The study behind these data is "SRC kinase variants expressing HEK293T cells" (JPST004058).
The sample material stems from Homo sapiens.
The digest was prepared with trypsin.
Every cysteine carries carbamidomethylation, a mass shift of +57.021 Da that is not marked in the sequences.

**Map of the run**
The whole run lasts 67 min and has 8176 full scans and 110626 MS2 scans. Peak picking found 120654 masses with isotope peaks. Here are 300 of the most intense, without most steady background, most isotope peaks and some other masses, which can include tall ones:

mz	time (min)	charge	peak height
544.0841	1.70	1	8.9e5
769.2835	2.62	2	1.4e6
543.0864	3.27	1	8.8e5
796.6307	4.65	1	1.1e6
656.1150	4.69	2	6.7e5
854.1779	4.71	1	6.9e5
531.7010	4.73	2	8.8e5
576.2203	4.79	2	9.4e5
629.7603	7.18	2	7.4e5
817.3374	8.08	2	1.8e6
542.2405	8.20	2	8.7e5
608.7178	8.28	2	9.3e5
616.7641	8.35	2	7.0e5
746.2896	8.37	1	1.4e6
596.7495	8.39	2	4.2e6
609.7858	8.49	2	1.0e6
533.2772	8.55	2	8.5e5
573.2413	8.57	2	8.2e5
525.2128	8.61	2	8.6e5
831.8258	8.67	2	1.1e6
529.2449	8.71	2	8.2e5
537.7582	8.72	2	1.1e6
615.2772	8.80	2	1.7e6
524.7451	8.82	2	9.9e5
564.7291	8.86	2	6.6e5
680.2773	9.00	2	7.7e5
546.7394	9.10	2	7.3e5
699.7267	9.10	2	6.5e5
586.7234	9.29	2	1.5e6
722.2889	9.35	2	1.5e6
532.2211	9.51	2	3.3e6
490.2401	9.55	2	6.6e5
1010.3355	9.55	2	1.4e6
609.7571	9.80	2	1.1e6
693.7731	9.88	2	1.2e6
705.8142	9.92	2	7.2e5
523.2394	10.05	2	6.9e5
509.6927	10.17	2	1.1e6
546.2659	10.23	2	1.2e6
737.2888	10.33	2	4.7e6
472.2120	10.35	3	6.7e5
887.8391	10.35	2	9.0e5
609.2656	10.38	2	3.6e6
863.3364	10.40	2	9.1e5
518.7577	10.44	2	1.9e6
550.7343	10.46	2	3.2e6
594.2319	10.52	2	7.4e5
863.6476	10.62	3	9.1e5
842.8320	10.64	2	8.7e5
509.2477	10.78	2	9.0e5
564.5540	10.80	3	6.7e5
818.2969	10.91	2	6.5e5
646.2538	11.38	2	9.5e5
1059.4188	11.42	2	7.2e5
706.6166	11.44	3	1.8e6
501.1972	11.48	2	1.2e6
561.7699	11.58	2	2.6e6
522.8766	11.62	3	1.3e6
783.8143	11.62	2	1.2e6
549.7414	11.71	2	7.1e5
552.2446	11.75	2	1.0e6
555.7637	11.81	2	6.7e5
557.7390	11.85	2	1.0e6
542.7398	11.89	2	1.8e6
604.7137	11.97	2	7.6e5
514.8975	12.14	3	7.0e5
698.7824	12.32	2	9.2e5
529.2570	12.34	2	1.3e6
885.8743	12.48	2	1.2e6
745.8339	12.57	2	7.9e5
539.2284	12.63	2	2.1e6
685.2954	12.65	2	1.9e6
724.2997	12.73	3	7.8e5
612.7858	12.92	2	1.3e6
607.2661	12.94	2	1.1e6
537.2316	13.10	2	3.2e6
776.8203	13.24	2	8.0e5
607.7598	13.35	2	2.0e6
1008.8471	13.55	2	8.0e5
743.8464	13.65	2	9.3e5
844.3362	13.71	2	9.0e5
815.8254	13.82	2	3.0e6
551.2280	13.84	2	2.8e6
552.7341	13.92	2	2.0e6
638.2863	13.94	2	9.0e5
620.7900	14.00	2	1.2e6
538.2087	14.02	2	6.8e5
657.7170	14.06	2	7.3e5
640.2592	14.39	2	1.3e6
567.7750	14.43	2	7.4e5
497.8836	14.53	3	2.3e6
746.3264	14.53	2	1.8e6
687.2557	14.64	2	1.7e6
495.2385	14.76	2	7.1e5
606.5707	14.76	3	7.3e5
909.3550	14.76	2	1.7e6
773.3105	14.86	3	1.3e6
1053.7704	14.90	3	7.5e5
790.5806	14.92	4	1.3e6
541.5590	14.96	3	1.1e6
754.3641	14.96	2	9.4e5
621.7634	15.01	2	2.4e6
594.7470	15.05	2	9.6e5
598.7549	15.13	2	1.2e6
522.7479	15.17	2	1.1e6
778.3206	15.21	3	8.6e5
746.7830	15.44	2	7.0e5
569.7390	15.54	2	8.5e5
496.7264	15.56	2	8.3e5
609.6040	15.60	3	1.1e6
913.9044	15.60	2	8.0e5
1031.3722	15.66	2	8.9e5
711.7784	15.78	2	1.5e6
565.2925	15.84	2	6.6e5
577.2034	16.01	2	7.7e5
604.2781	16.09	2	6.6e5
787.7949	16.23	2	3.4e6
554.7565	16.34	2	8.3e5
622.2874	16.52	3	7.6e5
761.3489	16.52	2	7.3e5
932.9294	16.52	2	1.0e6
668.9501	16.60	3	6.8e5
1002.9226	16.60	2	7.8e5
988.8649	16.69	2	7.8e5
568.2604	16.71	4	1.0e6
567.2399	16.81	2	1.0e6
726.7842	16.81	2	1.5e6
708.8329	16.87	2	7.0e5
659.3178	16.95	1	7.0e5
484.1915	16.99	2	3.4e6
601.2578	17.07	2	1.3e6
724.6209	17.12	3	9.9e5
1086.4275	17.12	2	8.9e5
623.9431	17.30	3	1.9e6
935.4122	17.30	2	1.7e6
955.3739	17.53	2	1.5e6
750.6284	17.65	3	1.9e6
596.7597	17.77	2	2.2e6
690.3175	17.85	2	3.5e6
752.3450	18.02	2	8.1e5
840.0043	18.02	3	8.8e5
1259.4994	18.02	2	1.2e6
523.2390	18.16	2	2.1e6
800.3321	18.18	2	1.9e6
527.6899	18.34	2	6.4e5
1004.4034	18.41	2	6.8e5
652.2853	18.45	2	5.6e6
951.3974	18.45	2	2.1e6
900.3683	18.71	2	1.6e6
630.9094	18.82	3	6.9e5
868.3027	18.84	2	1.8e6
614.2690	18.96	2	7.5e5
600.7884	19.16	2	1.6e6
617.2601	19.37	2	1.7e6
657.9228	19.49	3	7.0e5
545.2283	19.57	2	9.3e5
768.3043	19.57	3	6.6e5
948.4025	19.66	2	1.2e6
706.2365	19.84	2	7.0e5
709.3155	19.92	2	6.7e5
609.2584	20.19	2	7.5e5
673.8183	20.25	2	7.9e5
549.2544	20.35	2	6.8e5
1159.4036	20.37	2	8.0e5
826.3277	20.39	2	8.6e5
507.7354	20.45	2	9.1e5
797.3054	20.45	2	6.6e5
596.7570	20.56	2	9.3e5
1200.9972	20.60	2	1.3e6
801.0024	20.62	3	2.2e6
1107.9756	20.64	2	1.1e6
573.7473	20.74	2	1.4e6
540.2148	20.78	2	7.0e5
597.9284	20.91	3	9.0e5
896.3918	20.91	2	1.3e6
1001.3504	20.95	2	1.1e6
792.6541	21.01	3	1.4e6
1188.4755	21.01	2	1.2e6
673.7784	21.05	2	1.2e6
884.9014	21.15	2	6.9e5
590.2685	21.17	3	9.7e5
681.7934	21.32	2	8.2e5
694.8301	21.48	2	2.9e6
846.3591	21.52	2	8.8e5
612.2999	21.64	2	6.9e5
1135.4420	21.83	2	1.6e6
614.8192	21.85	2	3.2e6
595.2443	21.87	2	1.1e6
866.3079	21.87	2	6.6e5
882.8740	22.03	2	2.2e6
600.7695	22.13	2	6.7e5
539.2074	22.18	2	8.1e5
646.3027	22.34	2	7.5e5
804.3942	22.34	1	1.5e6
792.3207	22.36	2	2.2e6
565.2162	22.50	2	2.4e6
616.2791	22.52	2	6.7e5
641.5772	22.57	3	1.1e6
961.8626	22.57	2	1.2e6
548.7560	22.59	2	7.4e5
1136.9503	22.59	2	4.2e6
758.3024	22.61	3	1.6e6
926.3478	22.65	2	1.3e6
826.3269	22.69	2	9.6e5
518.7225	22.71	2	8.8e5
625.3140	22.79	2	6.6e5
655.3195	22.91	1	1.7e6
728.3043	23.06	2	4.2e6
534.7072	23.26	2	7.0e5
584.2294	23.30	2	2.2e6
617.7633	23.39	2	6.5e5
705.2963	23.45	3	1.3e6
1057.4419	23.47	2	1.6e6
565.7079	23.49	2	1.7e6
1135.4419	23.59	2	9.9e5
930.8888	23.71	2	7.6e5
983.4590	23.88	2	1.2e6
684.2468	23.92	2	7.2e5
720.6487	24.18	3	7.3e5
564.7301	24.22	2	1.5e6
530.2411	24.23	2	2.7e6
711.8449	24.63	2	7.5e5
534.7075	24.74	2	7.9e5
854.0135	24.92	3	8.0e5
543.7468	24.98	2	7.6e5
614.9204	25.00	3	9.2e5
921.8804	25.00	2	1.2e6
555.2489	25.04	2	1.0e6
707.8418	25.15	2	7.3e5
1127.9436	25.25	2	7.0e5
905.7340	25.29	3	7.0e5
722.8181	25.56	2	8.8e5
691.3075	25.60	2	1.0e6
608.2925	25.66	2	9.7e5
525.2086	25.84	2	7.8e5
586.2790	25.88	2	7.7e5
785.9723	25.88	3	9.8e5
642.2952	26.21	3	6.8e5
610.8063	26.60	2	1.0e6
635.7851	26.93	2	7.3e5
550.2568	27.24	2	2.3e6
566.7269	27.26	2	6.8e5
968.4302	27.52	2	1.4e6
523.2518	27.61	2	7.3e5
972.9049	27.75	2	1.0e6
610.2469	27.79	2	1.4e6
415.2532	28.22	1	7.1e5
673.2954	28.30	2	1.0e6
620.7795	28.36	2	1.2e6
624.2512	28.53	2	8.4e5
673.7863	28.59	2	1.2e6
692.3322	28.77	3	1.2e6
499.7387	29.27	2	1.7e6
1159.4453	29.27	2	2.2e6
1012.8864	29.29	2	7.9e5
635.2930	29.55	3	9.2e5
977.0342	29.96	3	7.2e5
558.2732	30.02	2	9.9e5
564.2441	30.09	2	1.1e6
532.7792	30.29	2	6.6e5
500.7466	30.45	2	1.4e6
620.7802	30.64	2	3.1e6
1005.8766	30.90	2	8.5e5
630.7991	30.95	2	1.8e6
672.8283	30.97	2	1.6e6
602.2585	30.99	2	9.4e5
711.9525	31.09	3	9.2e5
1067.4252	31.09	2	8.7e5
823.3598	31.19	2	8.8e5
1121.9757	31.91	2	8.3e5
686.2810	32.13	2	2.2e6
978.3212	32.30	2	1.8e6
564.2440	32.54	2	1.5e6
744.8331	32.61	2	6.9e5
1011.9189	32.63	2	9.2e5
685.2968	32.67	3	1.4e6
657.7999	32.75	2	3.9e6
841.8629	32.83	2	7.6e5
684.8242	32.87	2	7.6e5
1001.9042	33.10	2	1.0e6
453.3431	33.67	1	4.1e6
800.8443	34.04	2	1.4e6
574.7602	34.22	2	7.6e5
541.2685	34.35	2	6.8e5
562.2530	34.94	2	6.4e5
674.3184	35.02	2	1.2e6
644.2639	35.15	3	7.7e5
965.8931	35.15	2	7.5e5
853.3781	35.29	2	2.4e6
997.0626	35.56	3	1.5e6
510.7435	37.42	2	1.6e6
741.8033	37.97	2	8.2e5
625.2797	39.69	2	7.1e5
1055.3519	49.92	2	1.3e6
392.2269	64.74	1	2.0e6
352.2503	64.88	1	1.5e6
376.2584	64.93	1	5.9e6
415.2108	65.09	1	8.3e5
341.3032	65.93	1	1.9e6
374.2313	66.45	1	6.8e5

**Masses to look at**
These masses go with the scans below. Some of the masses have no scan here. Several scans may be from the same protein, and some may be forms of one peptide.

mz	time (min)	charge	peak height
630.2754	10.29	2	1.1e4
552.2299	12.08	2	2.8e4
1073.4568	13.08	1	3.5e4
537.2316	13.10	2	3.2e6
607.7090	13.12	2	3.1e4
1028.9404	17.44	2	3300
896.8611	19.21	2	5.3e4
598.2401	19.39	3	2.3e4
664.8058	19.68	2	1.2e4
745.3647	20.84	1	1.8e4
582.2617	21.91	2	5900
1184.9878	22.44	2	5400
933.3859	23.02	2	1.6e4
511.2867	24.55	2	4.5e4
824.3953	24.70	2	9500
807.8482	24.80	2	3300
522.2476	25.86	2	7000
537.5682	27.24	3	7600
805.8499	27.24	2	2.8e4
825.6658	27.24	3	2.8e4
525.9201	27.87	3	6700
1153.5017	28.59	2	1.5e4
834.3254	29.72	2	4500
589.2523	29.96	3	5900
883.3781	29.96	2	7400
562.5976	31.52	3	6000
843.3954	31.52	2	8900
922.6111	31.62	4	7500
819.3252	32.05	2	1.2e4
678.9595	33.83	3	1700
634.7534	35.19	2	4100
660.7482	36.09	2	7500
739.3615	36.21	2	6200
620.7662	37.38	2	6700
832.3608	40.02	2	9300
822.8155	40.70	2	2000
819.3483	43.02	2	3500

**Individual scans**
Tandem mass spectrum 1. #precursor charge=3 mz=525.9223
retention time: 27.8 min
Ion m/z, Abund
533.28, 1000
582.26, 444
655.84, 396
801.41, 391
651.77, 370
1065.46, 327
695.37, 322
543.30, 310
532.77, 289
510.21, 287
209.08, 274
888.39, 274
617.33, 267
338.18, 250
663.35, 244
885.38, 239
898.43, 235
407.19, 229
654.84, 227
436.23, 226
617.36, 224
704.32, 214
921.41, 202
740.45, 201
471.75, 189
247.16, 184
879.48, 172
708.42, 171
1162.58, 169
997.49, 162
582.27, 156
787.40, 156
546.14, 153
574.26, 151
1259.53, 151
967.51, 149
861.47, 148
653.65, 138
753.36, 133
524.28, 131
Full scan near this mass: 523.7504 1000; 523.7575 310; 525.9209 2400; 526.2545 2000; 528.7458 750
Matched peaks: 407.19: y3, 532.77: y10-H3PO4++, 617.33: y5, 801.41: y7, 967.51: y9-H3PO4, 1065.46: y9
Candidate: AVDKPPS[+79.9663]PSPIEMK
Confidence: 0.80
Alternatives: AVDKPPSPS[+79.9663]PIEMK (0.10)
The site of the modification is ambiguous.
Protein: BCL11 transcription factor A (BCL11A, Q9H165)

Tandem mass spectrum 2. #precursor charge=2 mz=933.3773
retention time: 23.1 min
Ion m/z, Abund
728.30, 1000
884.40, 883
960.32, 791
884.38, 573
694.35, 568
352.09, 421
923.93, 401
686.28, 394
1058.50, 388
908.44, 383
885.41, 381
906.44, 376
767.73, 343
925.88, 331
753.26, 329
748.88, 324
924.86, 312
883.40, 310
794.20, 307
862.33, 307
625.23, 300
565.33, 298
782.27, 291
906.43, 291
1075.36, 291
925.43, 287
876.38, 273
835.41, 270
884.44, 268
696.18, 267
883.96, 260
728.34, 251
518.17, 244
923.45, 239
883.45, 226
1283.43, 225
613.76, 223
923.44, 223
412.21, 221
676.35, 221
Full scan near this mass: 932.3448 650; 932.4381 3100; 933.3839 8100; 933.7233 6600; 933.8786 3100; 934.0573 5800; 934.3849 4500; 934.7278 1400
Matched peaks: 625.23: y5, 676.35: b6-H2O, 694.35: b6, 862.33: y8-H3PO4, 884.38: parent-H3PO4++, 906.44: b8, 924.86: parent-NH3++, 960.32: y8, 1075.36: y9, 1283.43: y11-H2O
Candidate: HVQSLEPDPGT[+79.9663]PGS[+79.9663]ER
Confidence: 0.90
Alternatives: none close
Protein: ADP-ribosylhydrolase ARH3 (ADPRS, Q9NX46)

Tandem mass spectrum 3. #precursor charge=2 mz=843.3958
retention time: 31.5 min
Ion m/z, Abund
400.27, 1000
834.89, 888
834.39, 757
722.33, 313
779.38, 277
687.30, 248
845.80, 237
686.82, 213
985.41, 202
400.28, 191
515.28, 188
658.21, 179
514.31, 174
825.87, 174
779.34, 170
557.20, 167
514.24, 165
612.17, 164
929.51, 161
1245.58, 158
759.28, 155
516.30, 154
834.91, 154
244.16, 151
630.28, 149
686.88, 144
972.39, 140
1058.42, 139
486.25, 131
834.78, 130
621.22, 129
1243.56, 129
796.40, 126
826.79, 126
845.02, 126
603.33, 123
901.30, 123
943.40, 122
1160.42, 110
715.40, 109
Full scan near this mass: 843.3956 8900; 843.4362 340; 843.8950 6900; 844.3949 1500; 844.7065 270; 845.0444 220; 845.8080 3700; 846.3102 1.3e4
Matched peaks: 400.27: y3, 686.82: y11++, 715.40: y6, 722.33: y12++, 834.39: parent-H2O++, 834.89: parent-NH3++, 929.51: y8, 1243.56: y10
Candidate: EIAEAY[+79.9663]DVLSDPRK
Confidence: 0.90
Alternatives: none close
Protein: DnaJ homolog subfamily B member 1 (DNAJB1, P25685)

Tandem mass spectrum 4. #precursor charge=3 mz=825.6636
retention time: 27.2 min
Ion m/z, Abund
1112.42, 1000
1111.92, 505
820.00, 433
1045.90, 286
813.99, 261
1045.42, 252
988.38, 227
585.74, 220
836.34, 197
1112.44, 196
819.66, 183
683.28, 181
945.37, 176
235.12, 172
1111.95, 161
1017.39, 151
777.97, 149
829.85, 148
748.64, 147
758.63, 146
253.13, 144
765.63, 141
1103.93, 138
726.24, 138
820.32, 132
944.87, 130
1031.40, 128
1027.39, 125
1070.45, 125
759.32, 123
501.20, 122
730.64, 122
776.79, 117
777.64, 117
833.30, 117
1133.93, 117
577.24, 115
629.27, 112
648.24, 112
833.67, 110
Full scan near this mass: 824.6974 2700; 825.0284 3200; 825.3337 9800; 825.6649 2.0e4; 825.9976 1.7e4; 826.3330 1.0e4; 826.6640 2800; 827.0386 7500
Matched peaks: 235.12: y2-H2O, 253.13: y2, 683.28: b10-H2O, 758.63: y23+++, 777.64: y24+++, 819.66: parent-H2O+++, 820.00: parent-NH3+++, 944.87: y18++, 945.37: y18++ 13C, 988.38: y19++, 1017.39: b22-NH3++, 1045.42: y21++, 1045.90: b23-NH3++, 1111.92: b24++, 1112.42: b24++ 13C
Candidate: GSGPSGGSGGGANGTSFSY[+79.9663]TFHGDPH
Confidence: 0.50
Alternatives: none close
Protein: DnaJ homolog subfamily B member 1 (DNAJB1, P25685), if the peptide is right

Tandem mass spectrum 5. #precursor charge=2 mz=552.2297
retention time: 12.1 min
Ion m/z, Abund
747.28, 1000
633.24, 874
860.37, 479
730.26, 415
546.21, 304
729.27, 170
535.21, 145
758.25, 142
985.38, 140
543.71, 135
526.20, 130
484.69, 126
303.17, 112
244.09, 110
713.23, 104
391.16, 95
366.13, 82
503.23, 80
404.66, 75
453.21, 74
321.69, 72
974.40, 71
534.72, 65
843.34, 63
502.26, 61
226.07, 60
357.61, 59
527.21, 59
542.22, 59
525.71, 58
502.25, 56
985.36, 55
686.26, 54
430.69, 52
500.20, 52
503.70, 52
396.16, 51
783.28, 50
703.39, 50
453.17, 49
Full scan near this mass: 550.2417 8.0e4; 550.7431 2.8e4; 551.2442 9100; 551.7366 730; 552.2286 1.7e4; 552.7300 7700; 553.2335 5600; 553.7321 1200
Matched peaks: 244.09: b2, 303.17: y2, 430.69: y6++, 453.21: b4-H2O, 503.23: parent-H3PO4++, 543.71: parent-NH3++, 546.21: y3, 633.24: y4, 729.27: y5-H2O, 730.26: y5-NH3, 747.28: y5, 783.28: b6-H2O, 843.34: y6-NH3, 860.37: y6, 974.40: y7
Candidate: ENLNSY[+79.9663]QR
Confidence: 0.99
Alternatives: none close
Protein: Pre-mRNA-splicing factor CWC22 homolog (CWC22, Q9HCG8)

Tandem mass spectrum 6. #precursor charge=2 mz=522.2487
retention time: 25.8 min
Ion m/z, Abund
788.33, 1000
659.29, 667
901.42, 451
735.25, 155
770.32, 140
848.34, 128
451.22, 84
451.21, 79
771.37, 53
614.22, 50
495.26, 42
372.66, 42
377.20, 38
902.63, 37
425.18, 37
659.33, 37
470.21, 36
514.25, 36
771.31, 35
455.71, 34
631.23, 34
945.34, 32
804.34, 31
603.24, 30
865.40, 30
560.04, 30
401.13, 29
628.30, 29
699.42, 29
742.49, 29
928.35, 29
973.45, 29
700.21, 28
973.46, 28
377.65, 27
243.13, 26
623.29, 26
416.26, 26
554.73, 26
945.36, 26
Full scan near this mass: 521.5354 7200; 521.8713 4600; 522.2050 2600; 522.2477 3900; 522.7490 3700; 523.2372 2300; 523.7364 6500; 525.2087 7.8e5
Matched peaks: 243.13: int. IE, 416.26: y3, 451.22: y6++, 659.29: y4, 770.32: y5-H2O, 771.31: y5-NH3, 788.33: y5, 901.42: y6
Candidate: AAIEY[+79.9663]QLR
Confidence: 0.98
Alternatives: none close
Protein: Intraflagellar transport protein 70B (IFT70B, Q8N4P2) (or a close relative)

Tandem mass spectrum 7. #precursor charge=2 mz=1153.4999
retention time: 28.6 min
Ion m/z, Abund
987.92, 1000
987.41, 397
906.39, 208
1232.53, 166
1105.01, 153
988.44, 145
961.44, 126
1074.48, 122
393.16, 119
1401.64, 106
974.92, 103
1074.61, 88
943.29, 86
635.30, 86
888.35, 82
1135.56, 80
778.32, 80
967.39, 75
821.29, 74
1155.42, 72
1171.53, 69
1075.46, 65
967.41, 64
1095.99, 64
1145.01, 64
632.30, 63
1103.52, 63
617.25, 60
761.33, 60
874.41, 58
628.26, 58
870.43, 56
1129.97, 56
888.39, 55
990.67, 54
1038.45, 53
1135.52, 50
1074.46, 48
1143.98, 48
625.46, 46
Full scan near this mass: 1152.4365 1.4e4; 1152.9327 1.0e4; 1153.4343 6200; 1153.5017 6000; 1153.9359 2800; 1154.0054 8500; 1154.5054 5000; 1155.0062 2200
Matched peaks: 632.30: y5, 778.32: b9, 888.39: b10-H2O, 906.39: b10, 967.39: y8, 1074.48: b12, 1171.53: b13, 1232.53: y11
Candidate: EAASSSSGTQPAPPAPAS[+79.9663]PWDSK
Confidence: 0.85
Alternatives: none close
Protein: Splicing factor, arginine/serine-rich 19 (SCAF1, Q9H7N4)

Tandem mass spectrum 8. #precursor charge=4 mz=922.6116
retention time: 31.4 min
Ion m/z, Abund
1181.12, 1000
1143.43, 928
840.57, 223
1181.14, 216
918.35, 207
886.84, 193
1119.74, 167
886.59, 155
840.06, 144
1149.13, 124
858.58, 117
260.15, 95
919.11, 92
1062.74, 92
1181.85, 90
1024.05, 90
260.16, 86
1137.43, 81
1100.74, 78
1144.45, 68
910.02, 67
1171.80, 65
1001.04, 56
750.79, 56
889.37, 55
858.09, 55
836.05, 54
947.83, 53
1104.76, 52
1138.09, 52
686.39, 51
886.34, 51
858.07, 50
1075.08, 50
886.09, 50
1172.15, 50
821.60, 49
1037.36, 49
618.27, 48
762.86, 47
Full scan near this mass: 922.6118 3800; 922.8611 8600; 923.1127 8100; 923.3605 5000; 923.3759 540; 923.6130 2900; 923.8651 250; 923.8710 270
Matched peaks: 260.16: y2, 618.27: y6, 918.35: b8, 1024.05: b26+++, 1037.36: b17++, 1100.74: b28+++, 1119.74: b29+++, 1143.43: b30+++, 1181.12: b31+++
Candidate: TRDDGDEEGLLT[+79.9663]HS[+79.9663]EEELEHSQDTDADDGALQ
Confidence: 0.15
Alternatives: TRDDGDEEGLLTHS[+79.9663]EEELEHS[+79.9663]QDTDADDGALQ (0.15); TRDDGDEEGLLT[+79.9663]HSEEELEHS[+79.9663]QDTDADDGALQ (0.05); TRDDGDEEGLLTHSEEELEHS[+79.9663]QDT[+79.9663]DADDGALQ (0.05)
The site of the modification is ambiguous.
Protein: RNA-binding protein Raly (RALY, Q9UKM9), if the peptide is right

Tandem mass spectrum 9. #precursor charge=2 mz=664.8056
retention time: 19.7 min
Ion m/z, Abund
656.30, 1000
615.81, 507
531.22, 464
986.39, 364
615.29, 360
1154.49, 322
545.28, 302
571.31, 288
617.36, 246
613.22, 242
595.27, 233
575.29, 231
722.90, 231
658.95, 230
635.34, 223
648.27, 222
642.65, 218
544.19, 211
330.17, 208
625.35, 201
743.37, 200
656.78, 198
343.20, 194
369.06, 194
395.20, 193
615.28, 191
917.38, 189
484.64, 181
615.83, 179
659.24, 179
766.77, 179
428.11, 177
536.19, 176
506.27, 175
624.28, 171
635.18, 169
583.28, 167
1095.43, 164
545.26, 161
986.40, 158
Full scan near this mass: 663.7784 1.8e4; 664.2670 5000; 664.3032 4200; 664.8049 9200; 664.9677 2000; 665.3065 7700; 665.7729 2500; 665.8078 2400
Matched peaks: 531.22: b5, 615.81: parent-H3PO4++, 656.30: parent-NH3++, 743.37: b7, 986.40: b8, 1154.49: b10
Candidate: RDGSDVIY[+79.9663]PAR
Confidence: 0.90
Alternatives: none close
Protein: DnaJ homolog subfamily B member 1 (DNAJB1, P25685)

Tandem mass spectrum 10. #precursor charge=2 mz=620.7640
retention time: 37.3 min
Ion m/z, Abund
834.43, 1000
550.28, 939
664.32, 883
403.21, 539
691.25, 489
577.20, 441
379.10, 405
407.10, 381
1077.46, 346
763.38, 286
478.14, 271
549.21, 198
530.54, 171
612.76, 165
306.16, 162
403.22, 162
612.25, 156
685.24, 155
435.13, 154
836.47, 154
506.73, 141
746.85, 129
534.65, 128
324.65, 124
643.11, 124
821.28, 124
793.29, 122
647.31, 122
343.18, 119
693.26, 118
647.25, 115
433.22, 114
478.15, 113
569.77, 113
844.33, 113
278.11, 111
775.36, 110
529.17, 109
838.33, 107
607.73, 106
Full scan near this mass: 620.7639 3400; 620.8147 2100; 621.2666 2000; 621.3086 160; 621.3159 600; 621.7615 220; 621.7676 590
Matched peaks: 306.16: y2, 379.10: a2, 403.21: y3, 407.10: b2, 478.14: b3, 549.21: a4, 550.28: y4, 577.20: b4, 612.25: parent-NH3++, 664.32: y5, 691.25: b5, 763.38: y6, 821.28: b6-NH3, 834.43: y7, 1077.46: y8
Candidate: YY[+79.9663]AVNFPMR
Confidence: 0.50
Alternatives: Y[+79.9663]YAVNFPMR (0.50)
The site of the modification is ambiguous.
Protein: Histone deacetylase 2 (HDAC2, Q92769)

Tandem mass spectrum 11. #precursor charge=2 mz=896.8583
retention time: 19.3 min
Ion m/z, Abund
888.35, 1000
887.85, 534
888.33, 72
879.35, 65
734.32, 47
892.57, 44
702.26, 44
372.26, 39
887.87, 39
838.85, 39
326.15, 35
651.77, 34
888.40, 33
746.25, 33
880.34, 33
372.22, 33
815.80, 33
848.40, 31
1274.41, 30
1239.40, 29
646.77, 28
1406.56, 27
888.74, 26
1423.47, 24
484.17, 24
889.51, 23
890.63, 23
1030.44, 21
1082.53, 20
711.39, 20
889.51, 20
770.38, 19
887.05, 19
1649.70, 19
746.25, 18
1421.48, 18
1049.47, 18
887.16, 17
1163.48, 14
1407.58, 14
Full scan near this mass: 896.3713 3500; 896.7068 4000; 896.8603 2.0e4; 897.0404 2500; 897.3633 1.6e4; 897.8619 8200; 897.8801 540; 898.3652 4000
Matched peaks: 372.22: y3, 484.17: b4-H2O, 746.25: b6, 887.85: parent-H2O++, 888.35: parent-H2O++ 13C, 1030.44: y7-NH3, 1274.41: b9, 1406.56: y10, 1421.48: b10
Candidate: QEEDEDY[+79.9663]REFPQK
Confidence: 0.90
Alternatives: none close
Protein: Zinc finger protein 512 (ZNF512, Q96ME7)

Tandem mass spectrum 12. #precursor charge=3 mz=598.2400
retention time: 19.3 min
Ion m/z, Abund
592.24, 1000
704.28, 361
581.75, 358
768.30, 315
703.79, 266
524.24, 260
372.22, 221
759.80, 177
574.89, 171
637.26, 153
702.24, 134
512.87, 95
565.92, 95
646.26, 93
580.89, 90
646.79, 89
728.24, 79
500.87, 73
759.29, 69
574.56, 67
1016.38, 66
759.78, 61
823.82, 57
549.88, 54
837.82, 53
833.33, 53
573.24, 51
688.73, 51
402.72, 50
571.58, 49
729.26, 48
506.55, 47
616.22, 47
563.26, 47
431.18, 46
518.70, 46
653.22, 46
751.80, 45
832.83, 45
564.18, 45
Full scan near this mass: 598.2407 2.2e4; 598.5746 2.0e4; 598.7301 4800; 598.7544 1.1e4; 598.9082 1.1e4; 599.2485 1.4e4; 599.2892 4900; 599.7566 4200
Matched peaks: 372.22: y3, 402.72: y6++, 524.24: y7++, 564.18: b8-H2O++, 573.24: y8-NH3++, 581.75: y8++, 592.24: parent-H2O+++, 637.26: y9-H2O++, 646.26: y9++, 702.24: b10-H2O++, 703.79: y10++, 704.28: y10++ 13C, 728.24: b6-H2O, 759.29: y11-H2O++, 759.78: b11++, 759.80: y11-NH3++, 768.30: y11++, 823.82: y12-H2O++, 832.83: y12++, 833.33: y12++ 13C
Candidate: QEEDEDY[+79.9663]REFPQK
Confidence: 0.99
Alternatives: none close
Protein: Zinc finger protein 512 (ZNF512, Q96ME7)

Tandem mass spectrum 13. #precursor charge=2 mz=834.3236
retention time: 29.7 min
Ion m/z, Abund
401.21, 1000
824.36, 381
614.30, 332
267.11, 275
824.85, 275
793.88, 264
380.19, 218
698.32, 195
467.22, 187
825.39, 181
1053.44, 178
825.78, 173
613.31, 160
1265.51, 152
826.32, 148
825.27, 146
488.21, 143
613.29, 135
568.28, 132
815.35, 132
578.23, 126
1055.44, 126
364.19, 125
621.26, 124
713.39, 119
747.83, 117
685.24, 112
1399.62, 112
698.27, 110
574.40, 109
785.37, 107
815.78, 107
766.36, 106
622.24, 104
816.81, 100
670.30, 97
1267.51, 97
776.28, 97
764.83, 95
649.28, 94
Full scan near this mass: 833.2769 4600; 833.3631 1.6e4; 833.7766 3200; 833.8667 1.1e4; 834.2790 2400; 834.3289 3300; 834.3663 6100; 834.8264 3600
Matched peaks: 578.23: y6, 649.28: y7
Candidate: WSNS[+79.9663]GMYLASGGDDK
Confidence: 0.25
Alternatives: WSNSGMY[+79.9663]LASGGDDK (0.20); WS[+79.9663]NSGMYLASGGDDK (0.10)
The site of the modification is ambiguous.
Protein: Protein HIRA (HIRA, P54198), if the peptide is right

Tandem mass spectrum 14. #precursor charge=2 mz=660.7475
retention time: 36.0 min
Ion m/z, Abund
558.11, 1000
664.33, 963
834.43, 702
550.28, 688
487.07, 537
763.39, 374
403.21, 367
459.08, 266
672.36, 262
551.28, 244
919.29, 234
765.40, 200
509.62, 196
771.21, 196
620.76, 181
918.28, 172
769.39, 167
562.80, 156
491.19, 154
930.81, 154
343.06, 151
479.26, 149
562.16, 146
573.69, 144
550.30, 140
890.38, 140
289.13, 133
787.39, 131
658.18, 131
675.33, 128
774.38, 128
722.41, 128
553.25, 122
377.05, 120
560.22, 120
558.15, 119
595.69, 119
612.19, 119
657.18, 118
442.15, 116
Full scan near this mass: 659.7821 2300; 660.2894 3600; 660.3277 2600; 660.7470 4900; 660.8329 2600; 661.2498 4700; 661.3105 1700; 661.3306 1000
Matched peaks: 289.13: y2-NH3, 403.21: y3, 459.08: a2, 487.07: b2, 550.28: y4, 558.11: b3, 657.18: b4, 664.33: y5, 763.39: y6, 771.21: b5, 834.43: y7, 918.28: b6
Candidate: Y[+79.9663]Y[+79.9663]AVNFPMR
Confidence: 0.99
Alternatives: none close
Protein: Histone deacetylase 2 (HDAC2, Q92769)

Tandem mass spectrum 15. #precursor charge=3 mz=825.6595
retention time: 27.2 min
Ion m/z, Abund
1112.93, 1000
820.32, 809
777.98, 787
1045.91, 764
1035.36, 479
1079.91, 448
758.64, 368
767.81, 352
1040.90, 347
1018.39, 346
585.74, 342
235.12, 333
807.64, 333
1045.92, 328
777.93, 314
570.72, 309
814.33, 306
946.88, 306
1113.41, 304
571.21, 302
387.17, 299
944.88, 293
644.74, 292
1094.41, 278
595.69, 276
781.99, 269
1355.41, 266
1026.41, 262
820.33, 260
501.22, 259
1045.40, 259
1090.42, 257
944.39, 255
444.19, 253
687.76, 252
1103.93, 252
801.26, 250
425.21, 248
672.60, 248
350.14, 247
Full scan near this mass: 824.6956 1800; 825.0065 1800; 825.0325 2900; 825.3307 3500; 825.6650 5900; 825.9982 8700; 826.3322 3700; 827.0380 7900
Matched peaks: 235.12: y2-H2O, 350.14: y3-H2O, 570.72: y9++, 687.76: y11++, 758.64: y23+++, 944.88: y18++, 1035.36: y8-H2O, 1045.40: y21++, 1045.91: b23-NH3++, 1079.91: y22-H2O++
Candidate: GSGPSGGSGGGANGTSFSY[+79.9663]TFHGDPH
Confidence: 0.50
Alternatives: none close
Protein: DnaJ homolog subfamily B member 1 (DNAJB1, P25685), if the peptide is right

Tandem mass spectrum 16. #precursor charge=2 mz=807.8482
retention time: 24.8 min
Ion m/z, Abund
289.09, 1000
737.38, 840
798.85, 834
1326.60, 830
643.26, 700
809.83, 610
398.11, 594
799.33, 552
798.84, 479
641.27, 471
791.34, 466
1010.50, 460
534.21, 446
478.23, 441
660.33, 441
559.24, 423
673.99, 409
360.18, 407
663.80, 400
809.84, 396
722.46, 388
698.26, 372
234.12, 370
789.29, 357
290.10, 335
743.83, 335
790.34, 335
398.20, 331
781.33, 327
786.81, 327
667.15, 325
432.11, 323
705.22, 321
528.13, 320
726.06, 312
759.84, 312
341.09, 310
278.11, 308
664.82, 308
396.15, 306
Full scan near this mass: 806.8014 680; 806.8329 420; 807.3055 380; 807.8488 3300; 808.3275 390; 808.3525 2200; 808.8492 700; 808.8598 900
Matched peaks: 289.09: b2, 663.80: y12++, 737.38: y6, 798.84: parent-H2O++, 799.33: parent-NH3++, 1326.60: y12
Candidate: QCCGTDGVEANYIK
Confidence: 0.60
Alternatives: none close
Protein: Splicing factor 3B subunit 1 (SF3B1, O75533), if the peptide is right

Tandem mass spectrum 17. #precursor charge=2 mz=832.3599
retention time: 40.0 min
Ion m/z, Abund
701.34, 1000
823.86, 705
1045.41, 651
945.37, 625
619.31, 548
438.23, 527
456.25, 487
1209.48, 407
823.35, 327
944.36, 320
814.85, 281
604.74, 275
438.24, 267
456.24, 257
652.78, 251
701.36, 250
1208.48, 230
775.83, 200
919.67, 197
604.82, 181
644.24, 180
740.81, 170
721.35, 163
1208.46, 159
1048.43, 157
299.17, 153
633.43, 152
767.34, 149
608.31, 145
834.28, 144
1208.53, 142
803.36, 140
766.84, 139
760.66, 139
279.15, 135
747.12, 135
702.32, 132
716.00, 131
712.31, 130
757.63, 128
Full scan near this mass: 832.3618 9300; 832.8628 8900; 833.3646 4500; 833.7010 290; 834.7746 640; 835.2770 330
Matched peaks: 438.23: b5-H2O, 456.25: b5, 604.74: y8++, 619.31: b6, 652.78: y9-NH3++, 701.34: y5, 766.84: y12-H2O++, 767.34: y12-NH3++, 775.83: y12++, 823.35: parent-H2O++, 823.86: parent-NH3++, 944.36: y6, 945.37: b8-H2O, 1045.41: y7, 1208.48: y8
Candidate: [+42.0106]-AAGTLYTY[+79.9663]PENWR
Confidence: 0.90
Alternatives: none close
Protein: Elongation factor 1-gamma (EEF1G, P26641)

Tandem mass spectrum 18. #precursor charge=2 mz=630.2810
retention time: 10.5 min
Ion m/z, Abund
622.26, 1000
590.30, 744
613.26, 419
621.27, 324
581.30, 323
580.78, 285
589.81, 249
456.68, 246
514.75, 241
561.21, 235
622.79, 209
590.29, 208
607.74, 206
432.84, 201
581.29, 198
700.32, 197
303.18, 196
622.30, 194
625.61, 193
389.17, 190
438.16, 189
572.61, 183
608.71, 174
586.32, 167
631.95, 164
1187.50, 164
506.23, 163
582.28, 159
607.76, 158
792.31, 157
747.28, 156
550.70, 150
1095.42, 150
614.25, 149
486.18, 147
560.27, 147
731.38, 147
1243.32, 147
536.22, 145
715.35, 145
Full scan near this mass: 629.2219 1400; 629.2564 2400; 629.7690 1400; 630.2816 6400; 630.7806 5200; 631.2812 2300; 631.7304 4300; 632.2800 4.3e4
Matched peaks: 581.29: parent-H3PO4++, 621.27: parent-H2O++, 747.28: y5
Candidate: RENLNSY[+79.9663]QR
Confidence: 0.40
Alternatives: RENLNS[+79.9663]YQR (0.20)
The site of the modification is ambiguous.
Protein: Pre-mRNA-splicing factor CWC22 homolog (CWC22, Q9HCG8), if the peptide is right

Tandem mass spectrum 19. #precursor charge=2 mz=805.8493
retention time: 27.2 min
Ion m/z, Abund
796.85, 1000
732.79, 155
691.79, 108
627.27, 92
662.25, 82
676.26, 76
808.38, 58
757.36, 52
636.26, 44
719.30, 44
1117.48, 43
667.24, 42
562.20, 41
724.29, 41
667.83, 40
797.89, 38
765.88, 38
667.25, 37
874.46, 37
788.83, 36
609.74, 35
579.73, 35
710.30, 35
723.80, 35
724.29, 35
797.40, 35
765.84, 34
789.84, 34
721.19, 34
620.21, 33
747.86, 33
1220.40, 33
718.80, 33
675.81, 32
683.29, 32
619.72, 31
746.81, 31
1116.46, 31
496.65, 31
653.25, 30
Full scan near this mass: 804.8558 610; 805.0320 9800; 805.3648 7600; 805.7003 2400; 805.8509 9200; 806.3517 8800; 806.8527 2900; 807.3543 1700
Matched peaks: 627.27: y8++, 667.25: b9-H2O++, 676.26: b9++, 691.79: y9++, 723.80: b10-H2O++, 724.29: b10-NH3++, 732.79: b10++, 796.85: parent-H2O++, 1220.40: b8-H2O
Candidate: EVEHY[+79.9663]KY[+79.9663]ELLK
Confidence: 0.99
Alternatives: none close
Protein: Schlafen family member 11 (SLFN11, Q7Z7L1)

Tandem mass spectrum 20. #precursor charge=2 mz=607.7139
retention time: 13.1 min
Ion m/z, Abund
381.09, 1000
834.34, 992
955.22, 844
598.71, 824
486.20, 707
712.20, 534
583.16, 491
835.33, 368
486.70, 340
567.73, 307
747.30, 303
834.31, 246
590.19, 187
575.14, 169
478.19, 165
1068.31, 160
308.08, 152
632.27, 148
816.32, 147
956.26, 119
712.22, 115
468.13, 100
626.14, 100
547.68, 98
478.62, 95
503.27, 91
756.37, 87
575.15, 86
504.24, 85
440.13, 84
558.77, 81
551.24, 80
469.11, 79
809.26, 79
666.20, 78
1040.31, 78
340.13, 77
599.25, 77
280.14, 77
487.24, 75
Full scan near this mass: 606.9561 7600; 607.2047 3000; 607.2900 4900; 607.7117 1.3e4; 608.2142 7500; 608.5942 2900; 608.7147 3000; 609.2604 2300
Matched peaks: 381.09: b2, 440.13: a3, 468.13: b3, 469.11: b6-H2O++, 486.20: y7++, 575.14: int. SDEY[+79.9663], 583.16: b4, 598.71: parent-H2O++, 632.27: y4, 712.20: b5, 747.30: y5, 816.32: y6-H2O, 834.34: y6, 955.22: b6, 1068.31: b7
Candidate: Y[+79.9663]HSDEY[+79.9663]IK
Confidence: 0.99
Alternatives: none close
Protein: Histone deacetylase 2 (HDAC2, Q92769)

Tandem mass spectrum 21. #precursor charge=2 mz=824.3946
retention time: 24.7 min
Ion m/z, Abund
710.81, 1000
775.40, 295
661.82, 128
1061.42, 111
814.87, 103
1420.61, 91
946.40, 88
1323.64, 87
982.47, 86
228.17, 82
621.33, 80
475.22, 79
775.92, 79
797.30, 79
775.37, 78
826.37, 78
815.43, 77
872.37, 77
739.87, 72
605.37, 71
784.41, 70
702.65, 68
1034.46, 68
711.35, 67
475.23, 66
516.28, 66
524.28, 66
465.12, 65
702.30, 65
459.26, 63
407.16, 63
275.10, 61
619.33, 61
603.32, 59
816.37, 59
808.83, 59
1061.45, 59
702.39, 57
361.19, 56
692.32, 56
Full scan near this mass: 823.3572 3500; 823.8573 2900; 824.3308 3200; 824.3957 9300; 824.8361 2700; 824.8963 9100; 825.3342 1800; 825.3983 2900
Matched peaks: 228.17: b2, 475.22: int. PYVN[+0.9840], 524.28: y4, 603.32: y5-H2O, 621.33: y5, 661.82: y12-H3PO4++, 702.30: y12-NH3++, 702.39: b6, 710.81: y12++, 775.40: parent-H3PO4++, 872.37: y7-NH3, 946.40: y8, 1061.42: y9, 1420.61: y12
Candidate: VKPYVN[+0.9840]GT[+79.9663]SPVYSR
Confidence: 0.65
Alternatives: none close
Protein: Inhibitor of Bruton tyrosine kinase (IBTK, Q9P2D0), if the peptide is right

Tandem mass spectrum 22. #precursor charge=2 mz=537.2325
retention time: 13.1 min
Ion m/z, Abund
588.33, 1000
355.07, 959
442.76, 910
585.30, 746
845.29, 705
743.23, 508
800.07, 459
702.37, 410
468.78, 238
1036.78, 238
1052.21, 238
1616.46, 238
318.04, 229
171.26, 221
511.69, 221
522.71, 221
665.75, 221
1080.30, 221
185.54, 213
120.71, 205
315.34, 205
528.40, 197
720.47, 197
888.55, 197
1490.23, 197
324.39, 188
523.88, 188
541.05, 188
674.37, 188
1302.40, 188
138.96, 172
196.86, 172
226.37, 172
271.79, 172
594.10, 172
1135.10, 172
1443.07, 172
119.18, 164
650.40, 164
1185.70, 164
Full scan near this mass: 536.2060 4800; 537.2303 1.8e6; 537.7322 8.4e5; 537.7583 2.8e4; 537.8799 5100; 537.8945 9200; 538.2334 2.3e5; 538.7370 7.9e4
Matched peaks: 355.07: b2-NH3, 588.33: y5, 702.37: y6, 743.23: b6
Candidate: Y[+79.9663]QNGAERR
Confidence: 0.90
Alternatives: none close
Protein: Pre-mRNA-splicing factor CWC22 homolog (CWC22, Q9HCG8)

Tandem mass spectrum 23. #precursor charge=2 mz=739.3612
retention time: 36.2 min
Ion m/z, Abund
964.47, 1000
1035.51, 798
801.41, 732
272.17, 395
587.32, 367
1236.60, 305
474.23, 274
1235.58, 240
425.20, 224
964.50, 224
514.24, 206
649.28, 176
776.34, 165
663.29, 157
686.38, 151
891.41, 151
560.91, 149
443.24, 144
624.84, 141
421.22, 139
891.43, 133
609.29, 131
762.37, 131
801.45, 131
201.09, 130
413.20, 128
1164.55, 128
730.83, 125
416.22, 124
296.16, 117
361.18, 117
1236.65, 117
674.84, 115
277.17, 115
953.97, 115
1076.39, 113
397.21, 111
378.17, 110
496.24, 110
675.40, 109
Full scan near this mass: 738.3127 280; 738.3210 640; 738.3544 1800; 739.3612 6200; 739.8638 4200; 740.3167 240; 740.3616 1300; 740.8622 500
Matched peaks: 201.09: int. AE, 272.17: y2, 296.16: b3-H2O, 378.17: int. YDV, 413.20: int. LSDP, 425.20: b4-H2O, 474.23: y4, 496.24: b5-H2O, 514.24: b5, 587.32: y5, 609.29: y11-H2O++, 674.84: y12++, 686.38: y6, 730.83: parent-NH3++, 801.41: y7, 891.41: b8, 964.47: y8, 1035.51: y9, 1164.55: y10, 1235.58: y11
Candidate: EIAEAYDVLSDPR
Confidence: 0.99
Alternatives: none close
Protein: DnaJ homolog subfamily B member 1 (DNAJB1, P25685)

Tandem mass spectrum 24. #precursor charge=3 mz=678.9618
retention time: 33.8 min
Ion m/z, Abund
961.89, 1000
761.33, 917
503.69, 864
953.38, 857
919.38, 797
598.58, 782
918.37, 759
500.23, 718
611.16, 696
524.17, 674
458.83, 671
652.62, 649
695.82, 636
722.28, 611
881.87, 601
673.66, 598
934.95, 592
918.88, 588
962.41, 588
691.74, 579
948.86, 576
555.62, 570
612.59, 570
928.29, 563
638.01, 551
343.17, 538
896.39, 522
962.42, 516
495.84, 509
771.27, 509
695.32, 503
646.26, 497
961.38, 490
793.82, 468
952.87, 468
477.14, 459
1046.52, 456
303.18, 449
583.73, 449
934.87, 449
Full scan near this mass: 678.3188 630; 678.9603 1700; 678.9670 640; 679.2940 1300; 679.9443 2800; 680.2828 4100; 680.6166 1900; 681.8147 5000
Matched peaks: no ion series assigned
Candidate: no reliable match

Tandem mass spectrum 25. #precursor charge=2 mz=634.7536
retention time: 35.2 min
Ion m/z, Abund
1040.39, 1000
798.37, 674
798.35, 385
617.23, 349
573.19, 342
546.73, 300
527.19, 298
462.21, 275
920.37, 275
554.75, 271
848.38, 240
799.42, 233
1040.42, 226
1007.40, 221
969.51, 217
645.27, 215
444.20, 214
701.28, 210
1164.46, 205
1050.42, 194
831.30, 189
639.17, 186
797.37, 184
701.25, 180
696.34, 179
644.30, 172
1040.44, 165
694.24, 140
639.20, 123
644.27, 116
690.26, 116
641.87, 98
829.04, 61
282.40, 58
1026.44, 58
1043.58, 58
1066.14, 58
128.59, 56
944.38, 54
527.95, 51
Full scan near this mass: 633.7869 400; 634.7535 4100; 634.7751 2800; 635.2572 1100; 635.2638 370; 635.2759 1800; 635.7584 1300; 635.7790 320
Matched peaks: 573.19: b4, 701.25: b5, 797.37: y6, 831.30: b6-NH3, 1040.39: y7
Candidate: DLY[+79.9663]TQFMDR
Confidence: 0.98
Alternatives: none close
Protein: Helicase ARIP4 (RAD54L2, Q9Y4B4)

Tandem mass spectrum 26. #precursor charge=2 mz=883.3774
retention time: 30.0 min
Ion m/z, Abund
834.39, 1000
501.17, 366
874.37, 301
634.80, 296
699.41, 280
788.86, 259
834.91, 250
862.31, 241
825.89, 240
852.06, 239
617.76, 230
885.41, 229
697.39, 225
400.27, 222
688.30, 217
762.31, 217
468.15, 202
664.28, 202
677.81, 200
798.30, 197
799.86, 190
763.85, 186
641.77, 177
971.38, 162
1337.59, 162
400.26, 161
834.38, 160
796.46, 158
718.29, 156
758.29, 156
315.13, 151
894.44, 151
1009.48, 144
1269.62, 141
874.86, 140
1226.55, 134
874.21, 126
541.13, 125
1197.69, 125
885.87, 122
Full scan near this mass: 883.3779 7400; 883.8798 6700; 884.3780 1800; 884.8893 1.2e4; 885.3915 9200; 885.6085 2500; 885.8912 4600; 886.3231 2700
Against scan 3, this peptide measures about 79.96 Da heavier. The peaks in common include that scan's y3. Moved by the same mass, divided by the ion's charge: that scan's y8 to 1009.48, y12++ to 762.31.
Matched peaks: 400.27: y3, 617.76: y9-H2O++, 664.28: y5-H2O, 677.81: y11-H3PO4++, 697.39: y6-H3PO4, 718.29: y11-NH3++, 762.31: y12++, 796.46: y7-H3PO4, 834.39: parent-H3PO4++, 874.37: parent-H2O++, 874.86: parent-NH3++, 894.44: y7, 971.38: b8, 1009.48: y8
Candidate: EIAEAY[+79.9663]DVLS[+79.9663]DPRK
Confidence: 0.90
Alternatives: none close
Protein: DnaJ homolog subfamily B member 1 (DNAJB1, P25685)

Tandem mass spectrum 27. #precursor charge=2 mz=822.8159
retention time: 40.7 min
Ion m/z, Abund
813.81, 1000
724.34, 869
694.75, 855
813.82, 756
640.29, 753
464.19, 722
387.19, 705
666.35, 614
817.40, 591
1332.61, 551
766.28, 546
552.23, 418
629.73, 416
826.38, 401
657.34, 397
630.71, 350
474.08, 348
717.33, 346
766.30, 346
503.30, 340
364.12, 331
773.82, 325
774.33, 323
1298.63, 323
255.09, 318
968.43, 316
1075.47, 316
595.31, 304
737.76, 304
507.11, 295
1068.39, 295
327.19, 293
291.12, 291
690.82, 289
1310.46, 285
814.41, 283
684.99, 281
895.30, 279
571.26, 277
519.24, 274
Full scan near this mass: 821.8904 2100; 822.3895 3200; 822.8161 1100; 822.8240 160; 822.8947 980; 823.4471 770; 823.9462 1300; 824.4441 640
Matched peaks: 387.19: b4, 464.19: y3, 629.73: y8++, 724.34: y5, 737.76: y10++, 766.28: y11++, 773.82: parent-H3PO4++, 813.81: parent-H2O++
Candidate: LGSECMY[+79.9663]FLECR
Confidence: 0.98
Alternatives: none close
Protein: E3 ubiquitin-protein ligase RNF14 (RNF14, Q9UBS8)

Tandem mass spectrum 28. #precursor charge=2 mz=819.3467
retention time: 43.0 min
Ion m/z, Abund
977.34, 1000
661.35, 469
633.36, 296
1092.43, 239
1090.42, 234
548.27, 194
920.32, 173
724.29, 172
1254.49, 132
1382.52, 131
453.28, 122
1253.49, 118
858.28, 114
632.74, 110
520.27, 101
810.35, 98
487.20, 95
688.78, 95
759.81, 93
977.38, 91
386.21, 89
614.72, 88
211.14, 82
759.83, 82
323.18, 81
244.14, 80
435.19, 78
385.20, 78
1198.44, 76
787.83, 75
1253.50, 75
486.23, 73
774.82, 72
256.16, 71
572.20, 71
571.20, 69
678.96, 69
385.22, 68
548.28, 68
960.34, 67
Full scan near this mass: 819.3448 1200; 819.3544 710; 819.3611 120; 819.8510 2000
Matched peaks: 256.16: b3, 385.20: b4, 520.27: a5, 548.27: b5, 571.20: y4, 661.35: b6, 724.29: b12++, 759.81: b13++, 774.82: y13-H2O++, 810.35: parent-H2O++, 920.32: y7, 977.34: y8, 1090.42: y9, 1253.49: y10, 1254.49: y10 13C, 1382.52: y11
Candidate: AALEYLGSFDHY[+79.9663]AT
Confidence: 0.99
Alternatives: none close
Protein: Receptor-type tyrosine-protein phosphatase S (PTPRS, Q13332) (or a close relative)

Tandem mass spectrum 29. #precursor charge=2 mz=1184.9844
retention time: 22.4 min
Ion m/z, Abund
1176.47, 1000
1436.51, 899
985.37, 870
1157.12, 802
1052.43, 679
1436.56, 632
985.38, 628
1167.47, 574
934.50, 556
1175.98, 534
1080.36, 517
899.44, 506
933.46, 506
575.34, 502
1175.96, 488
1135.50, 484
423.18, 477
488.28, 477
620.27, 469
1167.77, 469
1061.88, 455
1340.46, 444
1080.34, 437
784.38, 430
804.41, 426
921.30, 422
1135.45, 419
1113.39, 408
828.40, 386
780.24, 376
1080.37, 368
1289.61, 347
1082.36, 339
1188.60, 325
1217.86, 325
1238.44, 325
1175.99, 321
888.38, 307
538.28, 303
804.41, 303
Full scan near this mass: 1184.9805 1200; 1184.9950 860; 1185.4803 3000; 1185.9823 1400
Matched peaks: 488.28: b5, 780.24: y5, 804.41: b8, 933.46: b9, 1080.34: y8, 1175.98: parent-H2O++, 1176.47: parent-NH3++, 1238.44: y10, 1289.61: b13, 1436.51: y12
Candidate: LSSLSSQTEPTSAGDQY[+79.9663]DCSR
Confidence: 0.80
Alternatives: LSSLSSQTEPTSAGDQYDCS[+79.9663]R (0.05)
The site of the modification is ambiguous.
Protein: Uncharacterized protein KIAA1671 (KIAA1671, Q9BY89)

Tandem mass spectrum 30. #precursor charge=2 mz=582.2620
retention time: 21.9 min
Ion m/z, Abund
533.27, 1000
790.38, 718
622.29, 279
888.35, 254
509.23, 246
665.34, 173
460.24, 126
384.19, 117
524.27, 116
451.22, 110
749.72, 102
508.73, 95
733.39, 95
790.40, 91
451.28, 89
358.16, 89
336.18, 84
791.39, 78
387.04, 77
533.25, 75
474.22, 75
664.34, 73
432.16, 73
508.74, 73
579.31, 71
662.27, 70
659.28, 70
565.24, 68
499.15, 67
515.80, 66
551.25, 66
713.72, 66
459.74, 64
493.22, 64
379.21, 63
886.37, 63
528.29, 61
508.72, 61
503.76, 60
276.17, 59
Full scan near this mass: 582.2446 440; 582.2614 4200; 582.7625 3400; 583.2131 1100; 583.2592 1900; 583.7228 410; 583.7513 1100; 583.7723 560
Matched peaks: 276.17: b2, 459.74: y9-H3PO4++, 508.73: y9++, 533.27: parent-H3PO4++, 551.25: y5, 664.34: y6, 790.38: y8-H3PO4, 886.37: b8, 888.35: y8
Candidate: FKGS[+79.9663]LSEGMK
Confidence: 0.98
Alternatives: none close
Protein: Serine/threonine-protein kinase PRP4 homolog (PRP4K, Q13523)

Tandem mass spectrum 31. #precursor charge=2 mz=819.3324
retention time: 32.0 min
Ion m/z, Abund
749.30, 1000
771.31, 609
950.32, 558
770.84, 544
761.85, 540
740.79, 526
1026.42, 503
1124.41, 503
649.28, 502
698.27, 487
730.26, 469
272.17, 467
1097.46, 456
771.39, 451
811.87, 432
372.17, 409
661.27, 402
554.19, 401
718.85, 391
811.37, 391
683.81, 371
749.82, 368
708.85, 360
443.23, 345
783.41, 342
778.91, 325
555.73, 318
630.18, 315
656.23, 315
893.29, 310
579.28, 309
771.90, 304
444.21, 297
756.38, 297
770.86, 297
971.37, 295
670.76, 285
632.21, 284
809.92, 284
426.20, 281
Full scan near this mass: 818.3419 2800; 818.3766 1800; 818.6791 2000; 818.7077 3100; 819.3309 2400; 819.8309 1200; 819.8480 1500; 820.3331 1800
Matched peaks: 272.17: y2, 554.19: y4, 649.28: y5-H2O, 698.27: y11++, 783.41: y7-H3PO4, 971.37: b8, 1026.42: y8-H3PO4, 1097.46: y9-H3PO4, 1124.41: y8
Candidate: EIAEAY[+79.9663]DVLS[+79.9663]DPR
Confidence: 0.98
Alternatives: none close
Protein: DnaJ homolog subfamily B member 1 (DNAJB1, P25685)

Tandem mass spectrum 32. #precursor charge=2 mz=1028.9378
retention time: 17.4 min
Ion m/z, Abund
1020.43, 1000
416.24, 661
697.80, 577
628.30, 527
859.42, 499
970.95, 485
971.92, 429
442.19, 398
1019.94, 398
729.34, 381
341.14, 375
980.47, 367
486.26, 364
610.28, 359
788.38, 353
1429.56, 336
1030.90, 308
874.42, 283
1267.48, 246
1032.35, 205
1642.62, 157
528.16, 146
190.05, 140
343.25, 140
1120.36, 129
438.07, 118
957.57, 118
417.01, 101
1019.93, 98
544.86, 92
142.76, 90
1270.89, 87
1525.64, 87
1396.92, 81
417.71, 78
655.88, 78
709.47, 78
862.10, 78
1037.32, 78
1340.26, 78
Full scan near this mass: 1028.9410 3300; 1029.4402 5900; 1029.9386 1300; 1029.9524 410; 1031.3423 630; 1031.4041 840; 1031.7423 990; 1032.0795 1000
Matched peaks: 341.14: b3, 416.24: y4, 442.19: b4, 610.28: b6-H2O, 628.30: b6, 729.34: b7, 788.38: y7, 859.42: y8, 874.42: y17-H3PO4++, 971.92: y18++, 1019.94: parent-H2O++, 1020.43: parent-NH3++, 1429.56: y13
Candidate: NPETSVTQS[+79.9663]SSAQDEPATK
Confidence: 0.70
Alternatives: NPETSVTQSS[+79.9663]SAQDEPATK (0.15); NPETSVT[+79.9663]QSSSAQDEPATK (0.05)
The site of the modification is ambiguous.
Protein: Pre-mRNA-splicing factor CWC22 homolog (CWC22, Q9HCG8)

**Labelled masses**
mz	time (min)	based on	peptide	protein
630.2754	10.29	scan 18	RENLNSY[+79.9663]QR (only a guess)	CWC22, if the peptide is right
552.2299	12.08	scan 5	ENLNSY[+79.9663]QR	CWC22
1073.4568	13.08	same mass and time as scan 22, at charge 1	Y[+79.9663]QNGAERR	CWC22
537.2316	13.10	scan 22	Y[+79.9663]QNGAERR	CWC22
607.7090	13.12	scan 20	Y[+79.9663]HSDEY[+79.9663]IK	HDAC2
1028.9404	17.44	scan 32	NPETSVTQS[+79.9663]SSAQDEPATK (site uncertain)	CWC22
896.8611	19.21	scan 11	QEEDEDY[+79.9663]REFPQK	ZNF512
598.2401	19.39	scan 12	QEEDEDY[+79.9663]REFPQK	ZNF512
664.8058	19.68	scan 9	RDGSDVIY[+79.9663]PAR	DNAJB1
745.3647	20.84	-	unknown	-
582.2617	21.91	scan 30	FKGS[+79.9663]LSEGMK	PRP4K
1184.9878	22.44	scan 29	LSSLSSQTEPTSAGDQY[+79.9663]DCSR (site uncertain)	KIAA1671
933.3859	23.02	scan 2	HVQSLEPDPGT[+79.9663]PGS[+79.9663]ER	ADPRS
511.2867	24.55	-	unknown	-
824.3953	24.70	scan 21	VKPYVN[+0.9840]GT[+79.9663]SPVYSR (uncertain)	IBTK, if the peptide is right
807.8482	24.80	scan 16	QCCGTDGVEANYIK (uncertain)	SF3B1, if the peptide is right
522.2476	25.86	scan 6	AAIEY[+79.9663]QLR	IFT70B (or a close relative)
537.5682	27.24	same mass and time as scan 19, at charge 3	EVEHY[+79.9663]KY[+79.9663]ELLK	SLFN11
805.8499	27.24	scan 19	EVEHY[+79.9663]KY[+79.9663]ELLK	SLFN11
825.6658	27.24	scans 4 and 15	GSGPSGGSGGGANGTSFSY[+79.9663]TFHGDPH (uncertain)	DNAJB1, if the peptide is right
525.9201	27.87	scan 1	AVDKPPS[+79.9663]PSPIEMK (site uncertain)	BCL11A
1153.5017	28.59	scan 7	EAASSSSGTQPAPPAPAS[+79.9663]PWDSK	SCAF1
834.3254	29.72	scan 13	WSNS[+79.9663]GMYLASGGDDK (only a guess)	HIRA, if the peptide is right
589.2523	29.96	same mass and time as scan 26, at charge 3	EIAEAY[+79.9663]DVLS[+79.9663]DPRK	DNAJB1
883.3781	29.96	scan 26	EIAEAY[+79.9663]DVLS[+79.9663]DPRK	DNAJB1
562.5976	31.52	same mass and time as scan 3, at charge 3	EIAEAY[+79.9663]DVLSDPRK	DNAJB1
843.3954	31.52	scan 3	EIAEAY[+79.9663]DVLSDPRK	DNAJB1
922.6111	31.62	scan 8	TRDDGDEEGLLT[+79.9663]HS[+79.9663]EEELEHSQDTDADDGALQ (only a guess)	RALY, if the peptide is right
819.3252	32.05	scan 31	EIAEAY[+79.9663]DVLS[+79.9663]DPR	DNAJB1
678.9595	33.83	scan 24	unknown	-
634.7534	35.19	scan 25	DLY[+79.9663]TQFMDR	RAD54L2
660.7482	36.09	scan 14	Y[+79.9663]Y[+79.9663]AVNFPMR	HDAC2
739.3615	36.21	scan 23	EIAEAYDVLSDPR	DNAJB1
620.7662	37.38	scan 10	YY[+79.9663]AVNFPMR (site uncertain)	HDAC2
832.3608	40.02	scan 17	[+42.0106]-AAGTLYTY[+79.9663]PENWR	EEF1G
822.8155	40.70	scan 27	LGSECMY[+79.9663]FLECR	RNF14
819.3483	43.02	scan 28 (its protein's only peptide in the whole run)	AALEYLGSFDHY[+79.9663]AT	PTPRS (or a close relative) (rests on one peptide)

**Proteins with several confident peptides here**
- Scans 3, 9, 23, 26 and 31: 3 peptides of DnaJ homolog subfamily B member 1 (DNAJB1, P25685). These scans cover residues 47-60 and 249-259 of its 340 residues. Scans 4 and 15 may belong here too.
- Scans 5, 22 and 32: 3 peptides of Pre-mRNA-splicing factor CWC22 homolog (CWC22, Q9HCG8). These scans cover residues 18-25, 98-116 and 871-878 of its 908 residues. Scan 18 may belong here too.
- Scans 10, 14 and 20: 2 peptides of Histone deacetylase 2 (HDAC2, Q92769). These scans cover residues 68-75 and 222-230 of its 488 residues.